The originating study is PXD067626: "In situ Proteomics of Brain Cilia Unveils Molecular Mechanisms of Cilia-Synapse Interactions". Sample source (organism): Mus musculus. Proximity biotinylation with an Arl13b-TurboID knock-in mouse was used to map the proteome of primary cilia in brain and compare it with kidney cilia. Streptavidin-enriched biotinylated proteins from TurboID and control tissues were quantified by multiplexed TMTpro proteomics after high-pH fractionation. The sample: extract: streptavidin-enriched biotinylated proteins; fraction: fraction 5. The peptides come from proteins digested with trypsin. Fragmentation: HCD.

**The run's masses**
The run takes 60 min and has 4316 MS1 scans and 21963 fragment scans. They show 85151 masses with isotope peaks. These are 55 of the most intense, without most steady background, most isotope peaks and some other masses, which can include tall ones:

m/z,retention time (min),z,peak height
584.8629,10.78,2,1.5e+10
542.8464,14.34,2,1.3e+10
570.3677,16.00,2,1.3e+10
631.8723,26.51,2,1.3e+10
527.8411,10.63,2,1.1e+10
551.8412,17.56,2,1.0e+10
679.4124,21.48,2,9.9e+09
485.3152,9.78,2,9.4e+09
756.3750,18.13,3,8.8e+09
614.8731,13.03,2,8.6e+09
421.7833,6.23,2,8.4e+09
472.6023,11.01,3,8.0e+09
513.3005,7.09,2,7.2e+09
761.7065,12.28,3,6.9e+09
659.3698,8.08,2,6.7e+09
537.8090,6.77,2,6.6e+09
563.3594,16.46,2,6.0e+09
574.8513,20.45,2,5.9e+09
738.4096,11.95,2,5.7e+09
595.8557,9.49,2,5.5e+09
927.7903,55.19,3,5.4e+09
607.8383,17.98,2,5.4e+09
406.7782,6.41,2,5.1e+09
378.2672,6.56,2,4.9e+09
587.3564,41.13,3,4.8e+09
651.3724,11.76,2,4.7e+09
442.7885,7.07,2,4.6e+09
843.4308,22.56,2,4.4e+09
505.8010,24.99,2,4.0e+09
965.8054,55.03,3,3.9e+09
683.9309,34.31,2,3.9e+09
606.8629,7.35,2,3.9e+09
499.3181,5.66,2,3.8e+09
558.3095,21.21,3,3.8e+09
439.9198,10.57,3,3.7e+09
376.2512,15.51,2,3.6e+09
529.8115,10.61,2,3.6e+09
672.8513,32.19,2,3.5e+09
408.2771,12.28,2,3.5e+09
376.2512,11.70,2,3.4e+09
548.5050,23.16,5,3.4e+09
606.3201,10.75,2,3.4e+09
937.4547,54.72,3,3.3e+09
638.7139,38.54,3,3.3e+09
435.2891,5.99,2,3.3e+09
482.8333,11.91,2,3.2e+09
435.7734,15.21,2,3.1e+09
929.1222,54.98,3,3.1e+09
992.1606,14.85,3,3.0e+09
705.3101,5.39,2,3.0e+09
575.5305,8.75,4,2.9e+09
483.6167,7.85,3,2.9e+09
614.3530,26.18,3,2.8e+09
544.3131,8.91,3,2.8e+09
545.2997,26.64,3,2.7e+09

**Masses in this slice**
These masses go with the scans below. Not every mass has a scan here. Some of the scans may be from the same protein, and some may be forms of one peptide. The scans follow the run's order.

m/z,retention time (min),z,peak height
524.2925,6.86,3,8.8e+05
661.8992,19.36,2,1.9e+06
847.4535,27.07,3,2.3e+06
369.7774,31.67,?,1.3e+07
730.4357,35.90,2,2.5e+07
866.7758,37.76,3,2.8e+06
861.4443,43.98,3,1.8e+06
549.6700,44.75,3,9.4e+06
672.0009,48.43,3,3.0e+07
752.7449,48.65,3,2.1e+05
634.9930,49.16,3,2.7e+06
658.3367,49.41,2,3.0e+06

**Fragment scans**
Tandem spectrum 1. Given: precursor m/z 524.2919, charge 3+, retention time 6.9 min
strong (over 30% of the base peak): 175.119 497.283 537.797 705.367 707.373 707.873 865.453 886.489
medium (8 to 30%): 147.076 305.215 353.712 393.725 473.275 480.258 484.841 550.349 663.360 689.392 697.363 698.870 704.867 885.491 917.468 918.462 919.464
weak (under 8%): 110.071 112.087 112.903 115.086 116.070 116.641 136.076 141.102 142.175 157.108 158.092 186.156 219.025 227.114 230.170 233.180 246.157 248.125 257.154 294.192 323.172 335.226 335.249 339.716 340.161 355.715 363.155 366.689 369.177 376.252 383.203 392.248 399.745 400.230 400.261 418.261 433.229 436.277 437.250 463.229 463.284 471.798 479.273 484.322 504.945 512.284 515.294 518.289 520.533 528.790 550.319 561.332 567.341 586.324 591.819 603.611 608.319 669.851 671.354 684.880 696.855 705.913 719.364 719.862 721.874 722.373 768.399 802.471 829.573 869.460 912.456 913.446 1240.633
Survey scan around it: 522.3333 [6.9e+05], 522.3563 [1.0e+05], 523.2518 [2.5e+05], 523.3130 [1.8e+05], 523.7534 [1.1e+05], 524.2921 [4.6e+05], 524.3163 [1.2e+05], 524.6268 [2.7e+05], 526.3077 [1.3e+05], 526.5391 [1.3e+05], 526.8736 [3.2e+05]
Fragment ions: 175.119 y1, 246.157 y2, 400.230 y4, 497.283 y5, 697.363 y7, 768.399 y8, 865.453 y9, 433.229 y9++, 392.248 b1, 463.284 b2, 550.319 b3, 353.712 b4++, 473.275 b7++, 537.797 b8++, 586.324 b9++, 663.360 b11++, 157.108 y1-H2O, 158.092 y1-NH3, 383.203 y4-NH3, 480.258 y5-NH3, 608.319 y6-H2O, 689.392 b4-NH3, 393.725 b5-NH3++, 528.790 b8-H2O++, 518.289 parent-H2O+++, 323.172 internal PPGA, 369.177 internal PAAE, 112.087 immonium R-NH3, 305.215 tag ion
Best match: [TMTpro]-SASRPAAEPPGAR
How sure: almost certain, 99%
Source protein: Protein FAM171A2 (Fam171a2, A2A699)

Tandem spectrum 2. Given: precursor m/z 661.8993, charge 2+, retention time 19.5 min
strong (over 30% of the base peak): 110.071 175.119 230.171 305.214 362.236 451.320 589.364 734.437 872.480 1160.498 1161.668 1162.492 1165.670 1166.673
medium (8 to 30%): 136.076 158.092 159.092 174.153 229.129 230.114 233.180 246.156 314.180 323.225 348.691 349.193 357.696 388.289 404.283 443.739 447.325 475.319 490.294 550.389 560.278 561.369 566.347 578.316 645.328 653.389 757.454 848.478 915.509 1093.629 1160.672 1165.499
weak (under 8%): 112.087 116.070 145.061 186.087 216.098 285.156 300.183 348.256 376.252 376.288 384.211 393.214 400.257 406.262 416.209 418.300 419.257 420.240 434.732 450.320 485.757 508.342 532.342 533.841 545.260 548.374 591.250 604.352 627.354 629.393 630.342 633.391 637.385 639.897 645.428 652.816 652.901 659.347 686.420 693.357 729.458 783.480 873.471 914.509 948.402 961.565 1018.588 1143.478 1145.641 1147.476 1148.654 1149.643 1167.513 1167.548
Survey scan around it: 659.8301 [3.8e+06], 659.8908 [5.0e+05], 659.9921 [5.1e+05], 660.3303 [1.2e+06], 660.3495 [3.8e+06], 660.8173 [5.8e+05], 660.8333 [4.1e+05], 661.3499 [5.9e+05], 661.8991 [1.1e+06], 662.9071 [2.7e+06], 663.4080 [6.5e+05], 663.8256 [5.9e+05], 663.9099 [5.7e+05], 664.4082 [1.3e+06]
Fragment ions: 451.320 y1, 566.347 y2, 637.385 y3, 734.437 y4, 848.478 y5, 961.565 y6, 362.236 b1, 475.319 b2, 589.364 b3, 686.420 b4, 757.454 b5, 872.480 b6, 447.325 a2, 561.369 a3, 729.458 a5, 652.901 parent-H2O++, 653.389 parent-NH3++, 305.214 tag ion
Best match: [TMTpro]-GINPADK[TMTpro]
How sure: almost certain, 99%
Source protein: Misshapen-like kinase 1 (Mink1, Q9JM52)

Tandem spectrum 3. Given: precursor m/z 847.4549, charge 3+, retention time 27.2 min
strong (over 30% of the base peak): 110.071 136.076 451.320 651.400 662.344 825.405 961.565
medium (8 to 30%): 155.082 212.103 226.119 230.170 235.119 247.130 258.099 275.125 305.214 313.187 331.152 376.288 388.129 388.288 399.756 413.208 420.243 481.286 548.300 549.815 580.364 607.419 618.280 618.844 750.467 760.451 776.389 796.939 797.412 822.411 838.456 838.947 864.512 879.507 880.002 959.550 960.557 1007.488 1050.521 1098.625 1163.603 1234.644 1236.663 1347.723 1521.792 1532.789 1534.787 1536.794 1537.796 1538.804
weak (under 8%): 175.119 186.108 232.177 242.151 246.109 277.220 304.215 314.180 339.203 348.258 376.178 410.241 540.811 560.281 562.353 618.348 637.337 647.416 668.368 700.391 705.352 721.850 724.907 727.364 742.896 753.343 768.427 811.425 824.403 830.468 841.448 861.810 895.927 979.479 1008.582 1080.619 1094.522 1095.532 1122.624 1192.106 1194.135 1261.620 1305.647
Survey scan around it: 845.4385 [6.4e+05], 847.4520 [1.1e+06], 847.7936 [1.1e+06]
Fragment ions: 451.320 y1, 607.419 y2, 304.215 y2++, 1080.619 y7, 540.811 y7++, 420.243 b1, 662.344 b3, 841.448 parent-NH3+++, 305.214 tag ion
Best match: [TMTpro]-DNQTAPQTLADMGGDLRK[TMTpro] isolated at M+1
How sure: less likely, 35%
Alternative assignments: other, more likely than not, 65%
Source protein: HECT-type E3 ubiquitin transferase (Herc1, E9PZP8), if the peptide is right

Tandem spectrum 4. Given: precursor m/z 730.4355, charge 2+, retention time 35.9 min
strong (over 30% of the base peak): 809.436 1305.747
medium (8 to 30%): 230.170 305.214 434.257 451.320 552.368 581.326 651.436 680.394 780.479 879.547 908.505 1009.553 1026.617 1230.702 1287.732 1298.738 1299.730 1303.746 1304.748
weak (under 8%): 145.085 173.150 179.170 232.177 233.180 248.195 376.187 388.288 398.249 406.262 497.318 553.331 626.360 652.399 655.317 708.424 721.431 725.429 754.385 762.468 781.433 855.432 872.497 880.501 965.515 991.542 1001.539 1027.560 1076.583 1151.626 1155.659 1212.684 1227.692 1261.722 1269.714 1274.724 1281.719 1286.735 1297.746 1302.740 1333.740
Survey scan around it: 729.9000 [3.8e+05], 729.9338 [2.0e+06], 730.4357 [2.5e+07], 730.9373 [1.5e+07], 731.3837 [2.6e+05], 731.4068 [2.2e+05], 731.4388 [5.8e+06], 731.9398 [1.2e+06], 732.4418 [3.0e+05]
Fragment ions: 451.320 y1, 552.368 y2, 651.436 y3, 879.547 y5, 1026.617 y6, 434.257 b1, 581.326 b2, 809.436 b4, 908.505 b5, 1009.553 b6, 991.542 b6-H2O, 406.262 a1, 553.331 a2, 721.431 parent-H2O++, 376.187 internal FLD, 305.214 tag ion
Best match: [TMTpro]-EFLDVTK[TMTpro]
How sure: highly likely, 90%
Source protein: Cystatin domain-containing protein 1 (Cstdc1, Q8VII3)

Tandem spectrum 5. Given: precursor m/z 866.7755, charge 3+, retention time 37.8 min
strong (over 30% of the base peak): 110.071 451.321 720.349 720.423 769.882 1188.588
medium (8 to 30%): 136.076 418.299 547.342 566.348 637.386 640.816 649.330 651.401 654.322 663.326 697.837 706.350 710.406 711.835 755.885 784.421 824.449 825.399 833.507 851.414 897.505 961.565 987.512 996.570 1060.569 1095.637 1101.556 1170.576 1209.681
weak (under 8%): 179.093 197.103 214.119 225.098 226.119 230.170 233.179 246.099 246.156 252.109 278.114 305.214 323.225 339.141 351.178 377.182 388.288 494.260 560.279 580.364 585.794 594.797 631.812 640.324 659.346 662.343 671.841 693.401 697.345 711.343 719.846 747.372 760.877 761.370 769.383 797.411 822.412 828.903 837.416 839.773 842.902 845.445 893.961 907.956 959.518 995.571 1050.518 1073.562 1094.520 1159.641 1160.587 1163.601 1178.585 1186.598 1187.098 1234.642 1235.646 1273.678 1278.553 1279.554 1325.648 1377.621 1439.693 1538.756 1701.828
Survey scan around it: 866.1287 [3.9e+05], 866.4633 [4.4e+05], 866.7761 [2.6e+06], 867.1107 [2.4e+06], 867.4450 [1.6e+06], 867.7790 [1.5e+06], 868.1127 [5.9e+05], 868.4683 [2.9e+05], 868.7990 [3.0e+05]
Fragment ions: 451.321 y1, 566.348 y2, 637.386 y3, 784.421 y4, 897.505 y5, 1060.569 y6, 1159.641 y7, 1273.678 y8, 418.299 b1, 547.342 b2, 710.406 b3, 824.449 b4, 987.512 b5, 1101.556 b6, 1188.588 b7, 1325.648 b8, 663.326 b8++, 1439.693 b9, 720.349 b9++, 1538.756 b10, 769.882 b10++, 1701.828 b11, 851.414 b11++, 907.956 b12++, 720.423 y4-CH4SO, 833.507 y5-CH4SO, 996.570 y6-CH4SO, 1095.637 y7-CH4SO, 1209.681 y8-CH4SO, 797.411 y11-H2O++, 1170.576 b7-H2O, 654.322 b8-H2O++, 711.343 b9-H2O++, 711.835 b9-NH3++, 760.877 b10-H2O++, 761.370 b10-NH3++, 842.902 b11-NH3++, 959.518 a5, 1073.562 a6, 1160.587 a7, 845.445 parent-CH4SO+++, 197.103 internal SH-CO, 214.119 internal NV, 225.098 internal SH, 252.109 internal HN, 278.114 internal YN, 339.141 internal NSH, 351.178 internal HNV, 377.182 internal NVY, 110.071 immonium H, 136.076 immonium Y, 305.214 tag ion
Best match: [TMTpro]-LEYNYNSHNVYIM[Oxidation]ADK[TMTpro]
How sure: almost certain, 99%
Source protein: Green fluorescent protein (GFP, P42212, Aequorea victoria)

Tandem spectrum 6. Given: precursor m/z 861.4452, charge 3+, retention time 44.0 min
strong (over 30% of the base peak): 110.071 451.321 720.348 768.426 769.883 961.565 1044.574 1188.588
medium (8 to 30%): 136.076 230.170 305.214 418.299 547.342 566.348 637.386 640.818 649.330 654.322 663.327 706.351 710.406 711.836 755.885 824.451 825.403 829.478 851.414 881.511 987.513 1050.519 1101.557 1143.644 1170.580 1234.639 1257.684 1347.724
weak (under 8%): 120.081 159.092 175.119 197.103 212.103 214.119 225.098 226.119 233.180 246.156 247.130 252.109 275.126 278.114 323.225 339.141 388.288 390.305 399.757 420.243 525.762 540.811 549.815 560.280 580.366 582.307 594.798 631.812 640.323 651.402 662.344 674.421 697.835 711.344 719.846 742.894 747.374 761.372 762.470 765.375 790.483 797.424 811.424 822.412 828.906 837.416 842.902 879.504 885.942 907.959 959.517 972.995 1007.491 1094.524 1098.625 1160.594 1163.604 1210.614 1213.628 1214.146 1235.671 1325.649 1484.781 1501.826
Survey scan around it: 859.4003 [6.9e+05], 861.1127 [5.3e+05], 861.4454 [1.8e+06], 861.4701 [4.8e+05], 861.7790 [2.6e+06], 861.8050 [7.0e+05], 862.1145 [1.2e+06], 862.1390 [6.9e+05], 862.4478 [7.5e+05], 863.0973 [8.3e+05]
Against scan 5, the neutral mass is about 15.99 Da lighter. Shared peaks include that scan's b8++, b9++, b10++, b11++, b12++, y1, y2 and y3. Shifted by that mass: scan 5's y4 to 768.426, y5 to 881.511, y6 to 1044.574, y7 to 1143.644, y8 to 1257.684.
Fragment ions: 451.321 y1, 566.348 y2, 637.386 y3, 768.426 y4, 881.511 y5, 1044.574 y6, 1143.644 y7, 1257.684 y8, 418.299 b1, 547.342 b2, 710.406 b3, 824.451 b4, 987.513 b5, 1101.557 b6, 1188.588 b7, 1325.649 b8, 663.327 b8++, 720.348 b9++, 769.883 b10++, 851.414 b11++, 907.959 b12++, 1170.580 b7-H2O, 654.322 b8-H2O++, 711.344 b9-H2O++, 711.836 b9-NH3++, 761.372 b10-NH3++, 842.902 b11-NH3++, 390.305 a1, 959.517 a5, 1160.594 a7, 197.103 internal SH-CO, 214.119 internal NV, 225.098 internal SH, 252.109 internal HN, 278.114 internal YN, 339.141 internal NSH, 110.071 immonium H, 136.076 immonium Y, 305.214 tag ion
Best match: [TMTpro]-LEYNYNSHNVYIMADK[TMTpro]
How sure: almost certain, 99%
Source protein: Green fluorescent protein (GFP, P42212, Aequorea victoria)

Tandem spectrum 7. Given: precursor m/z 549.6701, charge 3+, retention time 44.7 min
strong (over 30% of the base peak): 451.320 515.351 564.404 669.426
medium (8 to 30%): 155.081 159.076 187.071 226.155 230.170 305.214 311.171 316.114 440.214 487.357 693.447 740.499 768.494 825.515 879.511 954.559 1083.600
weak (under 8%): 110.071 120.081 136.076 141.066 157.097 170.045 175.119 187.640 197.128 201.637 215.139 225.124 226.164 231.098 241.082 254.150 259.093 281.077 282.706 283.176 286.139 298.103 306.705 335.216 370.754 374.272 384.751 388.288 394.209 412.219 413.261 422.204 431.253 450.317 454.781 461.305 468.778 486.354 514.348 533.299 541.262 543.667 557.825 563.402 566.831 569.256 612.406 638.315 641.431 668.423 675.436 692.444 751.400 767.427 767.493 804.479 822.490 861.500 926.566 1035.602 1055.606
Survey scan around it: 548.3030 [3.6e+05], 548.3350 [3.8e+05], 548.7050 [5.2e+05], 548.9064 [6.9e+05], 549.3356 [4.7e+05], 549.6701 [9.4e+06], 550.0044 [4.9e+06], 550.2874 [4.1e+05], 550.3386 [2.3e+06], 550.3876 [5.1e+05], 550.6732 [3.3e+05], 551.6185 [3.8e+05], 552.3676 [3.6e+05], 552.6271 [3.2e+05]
Fragment ions: 451.320 y1, 226.164 y1++, 564.404 y2, 282.706 y2++, 693.447 y3, 822.490 y4, 879.511 y5, 1035.602 y7, 566.831 y8++, 515.351 b2, 612.406 b3, 669.426 b4, 768.494 b5, 825.515 b6, 954.559 b7, 1083.600 b8, 675.436 y3-H2O, 804.479 y4-H2O, 861.500 y5-H2O, 431.253 y5-H2O++, 557.825 y8-H2O++, 374.272 a1, 487.357 a2, 641.431 a4, 740.499 a5, 926.566 a7, 1055.606 a8, 543.667 parent-H2O+++, 155.081 internal PG, 157.097 internal GV, 159.076 internal GE-CO, 187.071 internal GE, 231.098 internal EE-CO, 241.082 internal EE-H2O, 254.150 internal PGV, 259.093 internal EE, 286.139 internal VGE, 298.103 internal GEE-H2O, 311.171 internal PGVG, 316.114 internal GEE, 440.214 internal PGVGE, 569.256 internal PGVGEE, 305.214 tag ion
Best match: [TMTpro]-PLPGVGEELK[TMTpro]
How sure: almost certain, 99%
Source protein: S-adenosylhomocysteine hydrolase-like protein 1 (Ahcyl1, Q80SW1)

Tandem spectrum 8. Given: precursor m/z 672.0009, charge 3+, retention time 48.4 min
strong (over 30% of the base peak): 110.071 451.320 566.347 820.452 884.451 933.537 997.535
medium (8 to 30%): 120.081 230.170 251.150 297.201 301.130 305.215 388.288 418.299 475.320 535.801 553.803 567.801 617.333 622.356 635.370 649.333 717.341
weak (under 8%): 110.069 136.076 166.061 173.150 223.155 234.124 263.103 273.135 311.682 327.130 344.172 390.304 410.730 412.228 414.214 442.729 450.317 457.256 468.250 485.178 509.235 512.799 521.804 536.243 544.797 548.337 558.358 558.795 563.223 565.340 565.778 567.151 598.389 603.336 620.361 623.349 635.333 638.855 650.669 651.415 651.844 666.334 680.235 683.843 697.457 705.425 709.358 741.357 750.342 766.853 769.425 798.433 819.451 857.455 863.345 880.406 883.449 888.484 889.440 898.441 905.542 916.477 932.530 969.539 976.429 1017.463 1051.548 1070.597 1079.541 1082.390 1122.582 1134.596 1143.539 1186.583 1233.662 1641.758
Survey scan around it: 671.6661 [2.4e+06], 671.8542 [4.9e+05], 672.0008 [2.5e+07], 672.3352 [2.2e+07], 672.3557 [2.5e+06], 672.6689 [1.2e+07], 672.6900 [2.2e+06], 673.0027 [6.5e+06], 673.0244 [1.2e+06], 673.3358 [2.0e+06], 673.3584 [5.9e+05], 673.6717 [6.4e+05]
Fragment ions: 451.320 y1, 566.347 y2, 717.341 y3, 880.406 y4, 1017.463 y5, 509.235 y5++, 565.778 y6++, 418.299 b1, 475.320 b2, 622.356 b3, 769.425 b4, 884.451 b5, 997.535 b6, 1134.596 b7, 567.801 b7++, 649.333 b8++, 548.337 y2-H2O, 558.358 b3-CH4SO, 705.425 b4-CH4SO, 820.452 b5-CH4SO, 933.537 b6-CH4SO, 1070.597 b7-CH4SO, 558.795 b7-H2O++, 1233.662 b8-CH4SO, 390.304 a1, 969.539 a6, 650.669 parent-CH4SO+++, 223.155 internal LH-CO, 251.150 internal LH, 263.103 internal FD, 273.135 internal HY-CO, 301.130 internal HY, 414.214 internal LHY, 567.151 internal HYC[Trioxidation]D, 110.071 immonium H, 120.081 immonium F, 136.076 immonium Y, 305.215 tag ion
Best match: [TMTpro]-LGM[Oxidation]FDLHYC[Trioxidation]DK[TMTpro]
How sure: highly likely, 90%
Source protein: Alpha-1-antiproteinase (SERPINA1, P34955, Bos taurus), a common contaminant

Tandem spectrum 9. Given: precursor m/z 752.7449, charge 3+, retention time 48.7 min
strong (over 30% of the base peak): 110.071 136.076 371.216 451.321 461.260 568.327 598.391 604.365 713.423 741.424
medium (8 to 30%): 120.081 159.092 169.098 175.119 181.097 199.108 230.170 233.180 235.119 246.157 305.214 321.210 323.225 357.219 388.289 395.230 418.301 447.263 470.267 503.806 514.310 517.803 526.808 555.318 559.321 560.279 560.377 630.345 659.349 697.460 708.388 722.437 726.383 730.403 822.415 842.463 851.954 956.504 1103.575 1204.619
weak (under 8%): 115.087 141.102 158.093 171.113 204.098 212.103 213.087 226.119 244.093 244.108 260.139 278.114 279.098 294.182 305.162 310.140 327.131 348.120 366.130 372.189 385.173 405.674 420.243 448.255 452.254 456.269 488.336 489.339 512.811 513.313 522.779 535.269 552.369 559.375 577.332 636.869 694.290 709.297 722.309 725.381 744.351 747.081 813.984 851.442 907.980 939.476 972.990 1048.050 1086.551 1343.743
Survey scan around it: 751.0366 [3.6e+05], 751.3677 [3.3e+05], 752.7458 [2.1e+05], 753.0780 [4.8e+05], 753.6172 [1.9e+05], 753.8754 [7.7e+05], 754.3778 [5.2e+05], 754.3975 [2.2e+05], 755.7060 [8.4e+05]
Fragment ions: 451.321 y1, 598.391 y2, 713.423 y3, 842.463 y4, 956.504 y5, 1103.575 y6, 1204.619 y7, 659.349 y8++, 418.301 b1, 489.339 b2, 604.365 b3, 741.424 b4, 371.216 b4++, 470.267 b6++, 526.808 b7++, 577.332 b8++, 939.476 y5-NH3, 1086.551 y6-NH3, 461.260 b6-H2O++, 517.803 b7-H2O++, 568.327 b8-H2O++, 171.113 internal PT-CO, 181.097 internal PT-H2O, 199.108 internal PT, 235.119 internal HP, 244.093 internal NE, 110.071 immonium H, 120.081 immonium F, 305.214 tag ion
Best match: [TMTpro]-IADHPTLTFNEDFK[TMTpro]
How sure: almost certain, 99%
Source protein: Sorting nexin-7 (Snx7, Q9CY18)

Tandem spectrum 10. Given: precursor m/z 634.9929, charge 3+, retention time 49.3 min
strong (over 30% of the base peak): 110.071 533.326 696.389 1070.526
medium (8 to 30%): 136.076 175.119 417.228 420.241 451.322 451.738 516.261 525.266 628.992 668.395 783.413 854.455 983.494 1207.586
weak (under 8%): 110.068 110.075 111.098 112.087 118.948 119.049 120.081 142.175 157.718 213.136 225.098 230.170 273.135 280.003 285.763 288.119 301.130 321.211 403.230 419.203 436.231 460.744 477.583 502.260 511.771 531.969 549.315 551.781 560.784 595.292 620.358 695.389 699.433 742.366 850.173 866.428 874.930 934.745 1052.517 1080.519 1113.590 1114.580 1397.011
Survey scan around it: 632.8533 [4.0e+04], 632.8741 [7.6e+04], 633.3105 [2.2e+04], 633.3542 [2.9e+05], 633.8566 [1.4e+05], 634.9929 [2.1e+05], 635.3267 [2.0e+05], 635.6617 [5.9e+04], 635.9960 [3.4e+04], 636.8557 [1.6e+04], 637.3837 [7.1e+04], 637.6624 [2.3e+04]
Fragment ions: 175.119 y1, 436.231 y3, 549.315 y4, 783.413 y6, 854.455 y7, 983.494 y8, 1070.526 y9, 1207.586 y10, 742.366 y12++, 420.241 b1, 533.326 b2, 696.389 b3, 417.228 b4++, 460.744 b5++, 525.266 b6++, 560.784 b7++, 419.203 y3-NH3, 1052.517 y9-H2O, 595.292 y10-H2O++, 451.738 b5-H2O++, 516.261 b6-H2O++, 551.781 b7-H2O++, 668.395 a3, 628.992 parent-H2O+++, 225.098 internal HS, 273.135 internal YH-CO, 288.119 internal SEA, 301.130 internal YH, 110.071 immonium H, 112.087 immonium R-NH3, 120.081 immonium F, 136.076 immonium Y
Best match: [TMTpro]-N[Deamidated]LYHSEAFSINFR
How sure: almost certain, 99%
Source protein: Alpha-1-antiproteinase (SERPINA1, P34955, Bos taurus), a common contaminant

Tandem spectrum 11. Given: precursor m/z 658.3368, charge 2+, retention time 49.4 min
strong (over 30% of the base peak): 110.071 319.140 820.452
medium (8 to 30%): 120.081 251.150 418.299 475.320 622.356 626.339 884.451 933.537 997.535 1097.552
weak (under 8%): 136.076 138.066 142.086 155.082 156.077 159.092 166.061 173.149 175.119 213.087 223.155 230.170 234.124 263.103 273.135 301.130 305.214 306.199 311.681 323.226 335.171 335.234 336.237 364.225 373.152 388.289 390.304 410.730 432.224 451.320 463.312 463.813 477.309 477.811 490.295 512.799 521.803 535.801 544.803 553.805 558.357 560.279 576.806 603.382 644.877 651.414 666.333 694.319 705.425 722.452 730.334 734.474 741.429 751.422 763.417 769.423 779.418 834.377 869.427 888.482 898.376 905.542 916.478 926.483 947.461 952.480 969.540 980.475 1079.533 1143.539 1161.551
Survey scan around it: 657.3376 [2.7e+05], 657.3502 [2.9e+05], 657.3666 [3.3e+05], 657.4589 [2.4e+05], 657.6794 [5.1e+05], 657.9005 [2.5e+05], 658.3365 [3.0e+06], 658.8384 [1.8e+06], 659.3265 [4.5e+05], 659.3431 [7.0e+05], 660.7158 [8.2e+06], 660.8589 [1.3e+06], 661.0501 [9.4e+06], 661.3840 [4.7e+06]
Against scan 8, this peptide measures about 698.32 Da lighter. Recurring here: that scan's b1, b2, b3, b4, b5 and b6. Moved by the same mass: that scan's y5 to 319.140 (y2 here).
Fragment ions: 319.140 y2, 432.224 y3, 694.319 y5, 898.376 y7, 418.299 b1, 475.320 b2, 622.356 b3, 769.423 b4, 884.451 b5, 997.535 b6, 301.130 y2-H2O, 834.377 y7-CH4SO, 558.357 b3-CH4SO, 705.425 b4-CH4SO, 820.452 b5-CH4SO, 933.537 b6-CH4SO, 390.304 a1, 741.429 a4, 969.540 a6, 626.339 parent-CH4SO++, 223.155 internal LH-CO, 251.150 internal LH, 263.103 internal FD, 110.071 immonium H, 120.081 immonium F, 136.076 immonium Y, 305.214 tag ion
Best match: [TMTpro]-LGM[Oxidation]FDLHY
How sure: almost certain, 99%
Source protein: Alpha-1-antiproteinase (SERPINA1, P34955, Bos taurus), a common contaminant

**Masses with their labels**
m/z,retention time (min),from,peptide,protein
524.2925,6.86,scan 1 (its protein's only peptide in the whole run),[TMTpro]-SASRPAAEPPGAR,Fam171a2 (rests on one peptide)
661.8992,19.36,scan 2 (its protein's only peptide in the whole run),[TMTpro]-GINPADK[TMTpro],Mink1 (rests on one peptide)
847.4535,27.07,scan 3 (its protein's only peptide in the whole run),[TMTpro]-DNQTAPQTLADMGGDLRK[TMTpro] isolated at M+1 (only a guess),"Herc1, if the peptide is right (rests on one peptide)"
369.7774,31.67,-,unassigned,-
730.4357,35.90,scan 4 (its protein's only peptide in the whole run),[TMTpro]-EFLDVTK[TMTpro],Cstdc1 (rests on one peptide)
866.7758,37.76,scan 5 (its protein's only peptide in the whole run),[TMTpro]-LEYNYNSHNVYIM[Oxidation]ADK[TMTpro],GFP (rests on one peptide)
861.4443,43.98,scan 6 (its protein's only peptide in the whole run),[TMTpro]-LEYNYNSHNVYIMADK[TMTpro],GFP (rests on one peptide)
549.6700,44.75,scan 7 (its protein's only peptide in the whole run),[TMTpro]-PLPGVGEELK[TMTpro],Ahcyl1 (rests on one peptide)
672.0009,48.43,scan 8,[TMTpro]-LGM[Oxidation]FDLHYC[Trioxidation]DK[TMTpro],"SERPINA1 of Bos taurus, a contaminant"
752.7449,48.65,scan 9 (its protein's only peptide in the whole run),[TMTpro]-IADHPTLTFNEDFK[TMTpro],Snx7 (rests on one peptide)
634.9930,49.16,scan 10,[TMTpro]-N[Deamidated]LYHSEAFSINFR,"SERPINA1 of Bos taurus, a contaminant"
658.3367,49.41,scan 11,[TMTpro]-LGM[Oxidation]FDLHY,"SERPINA1 of Bos taurus, a contaminant"

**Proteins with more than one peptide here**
- Scans 8, 10 and 11: 3 peptides of Alpha-1-antiproteinase (SERPINA1, P34955, Bos taurus), a common contaminant. These scans cover residues 158-170 and 246-256 of its 416 residues.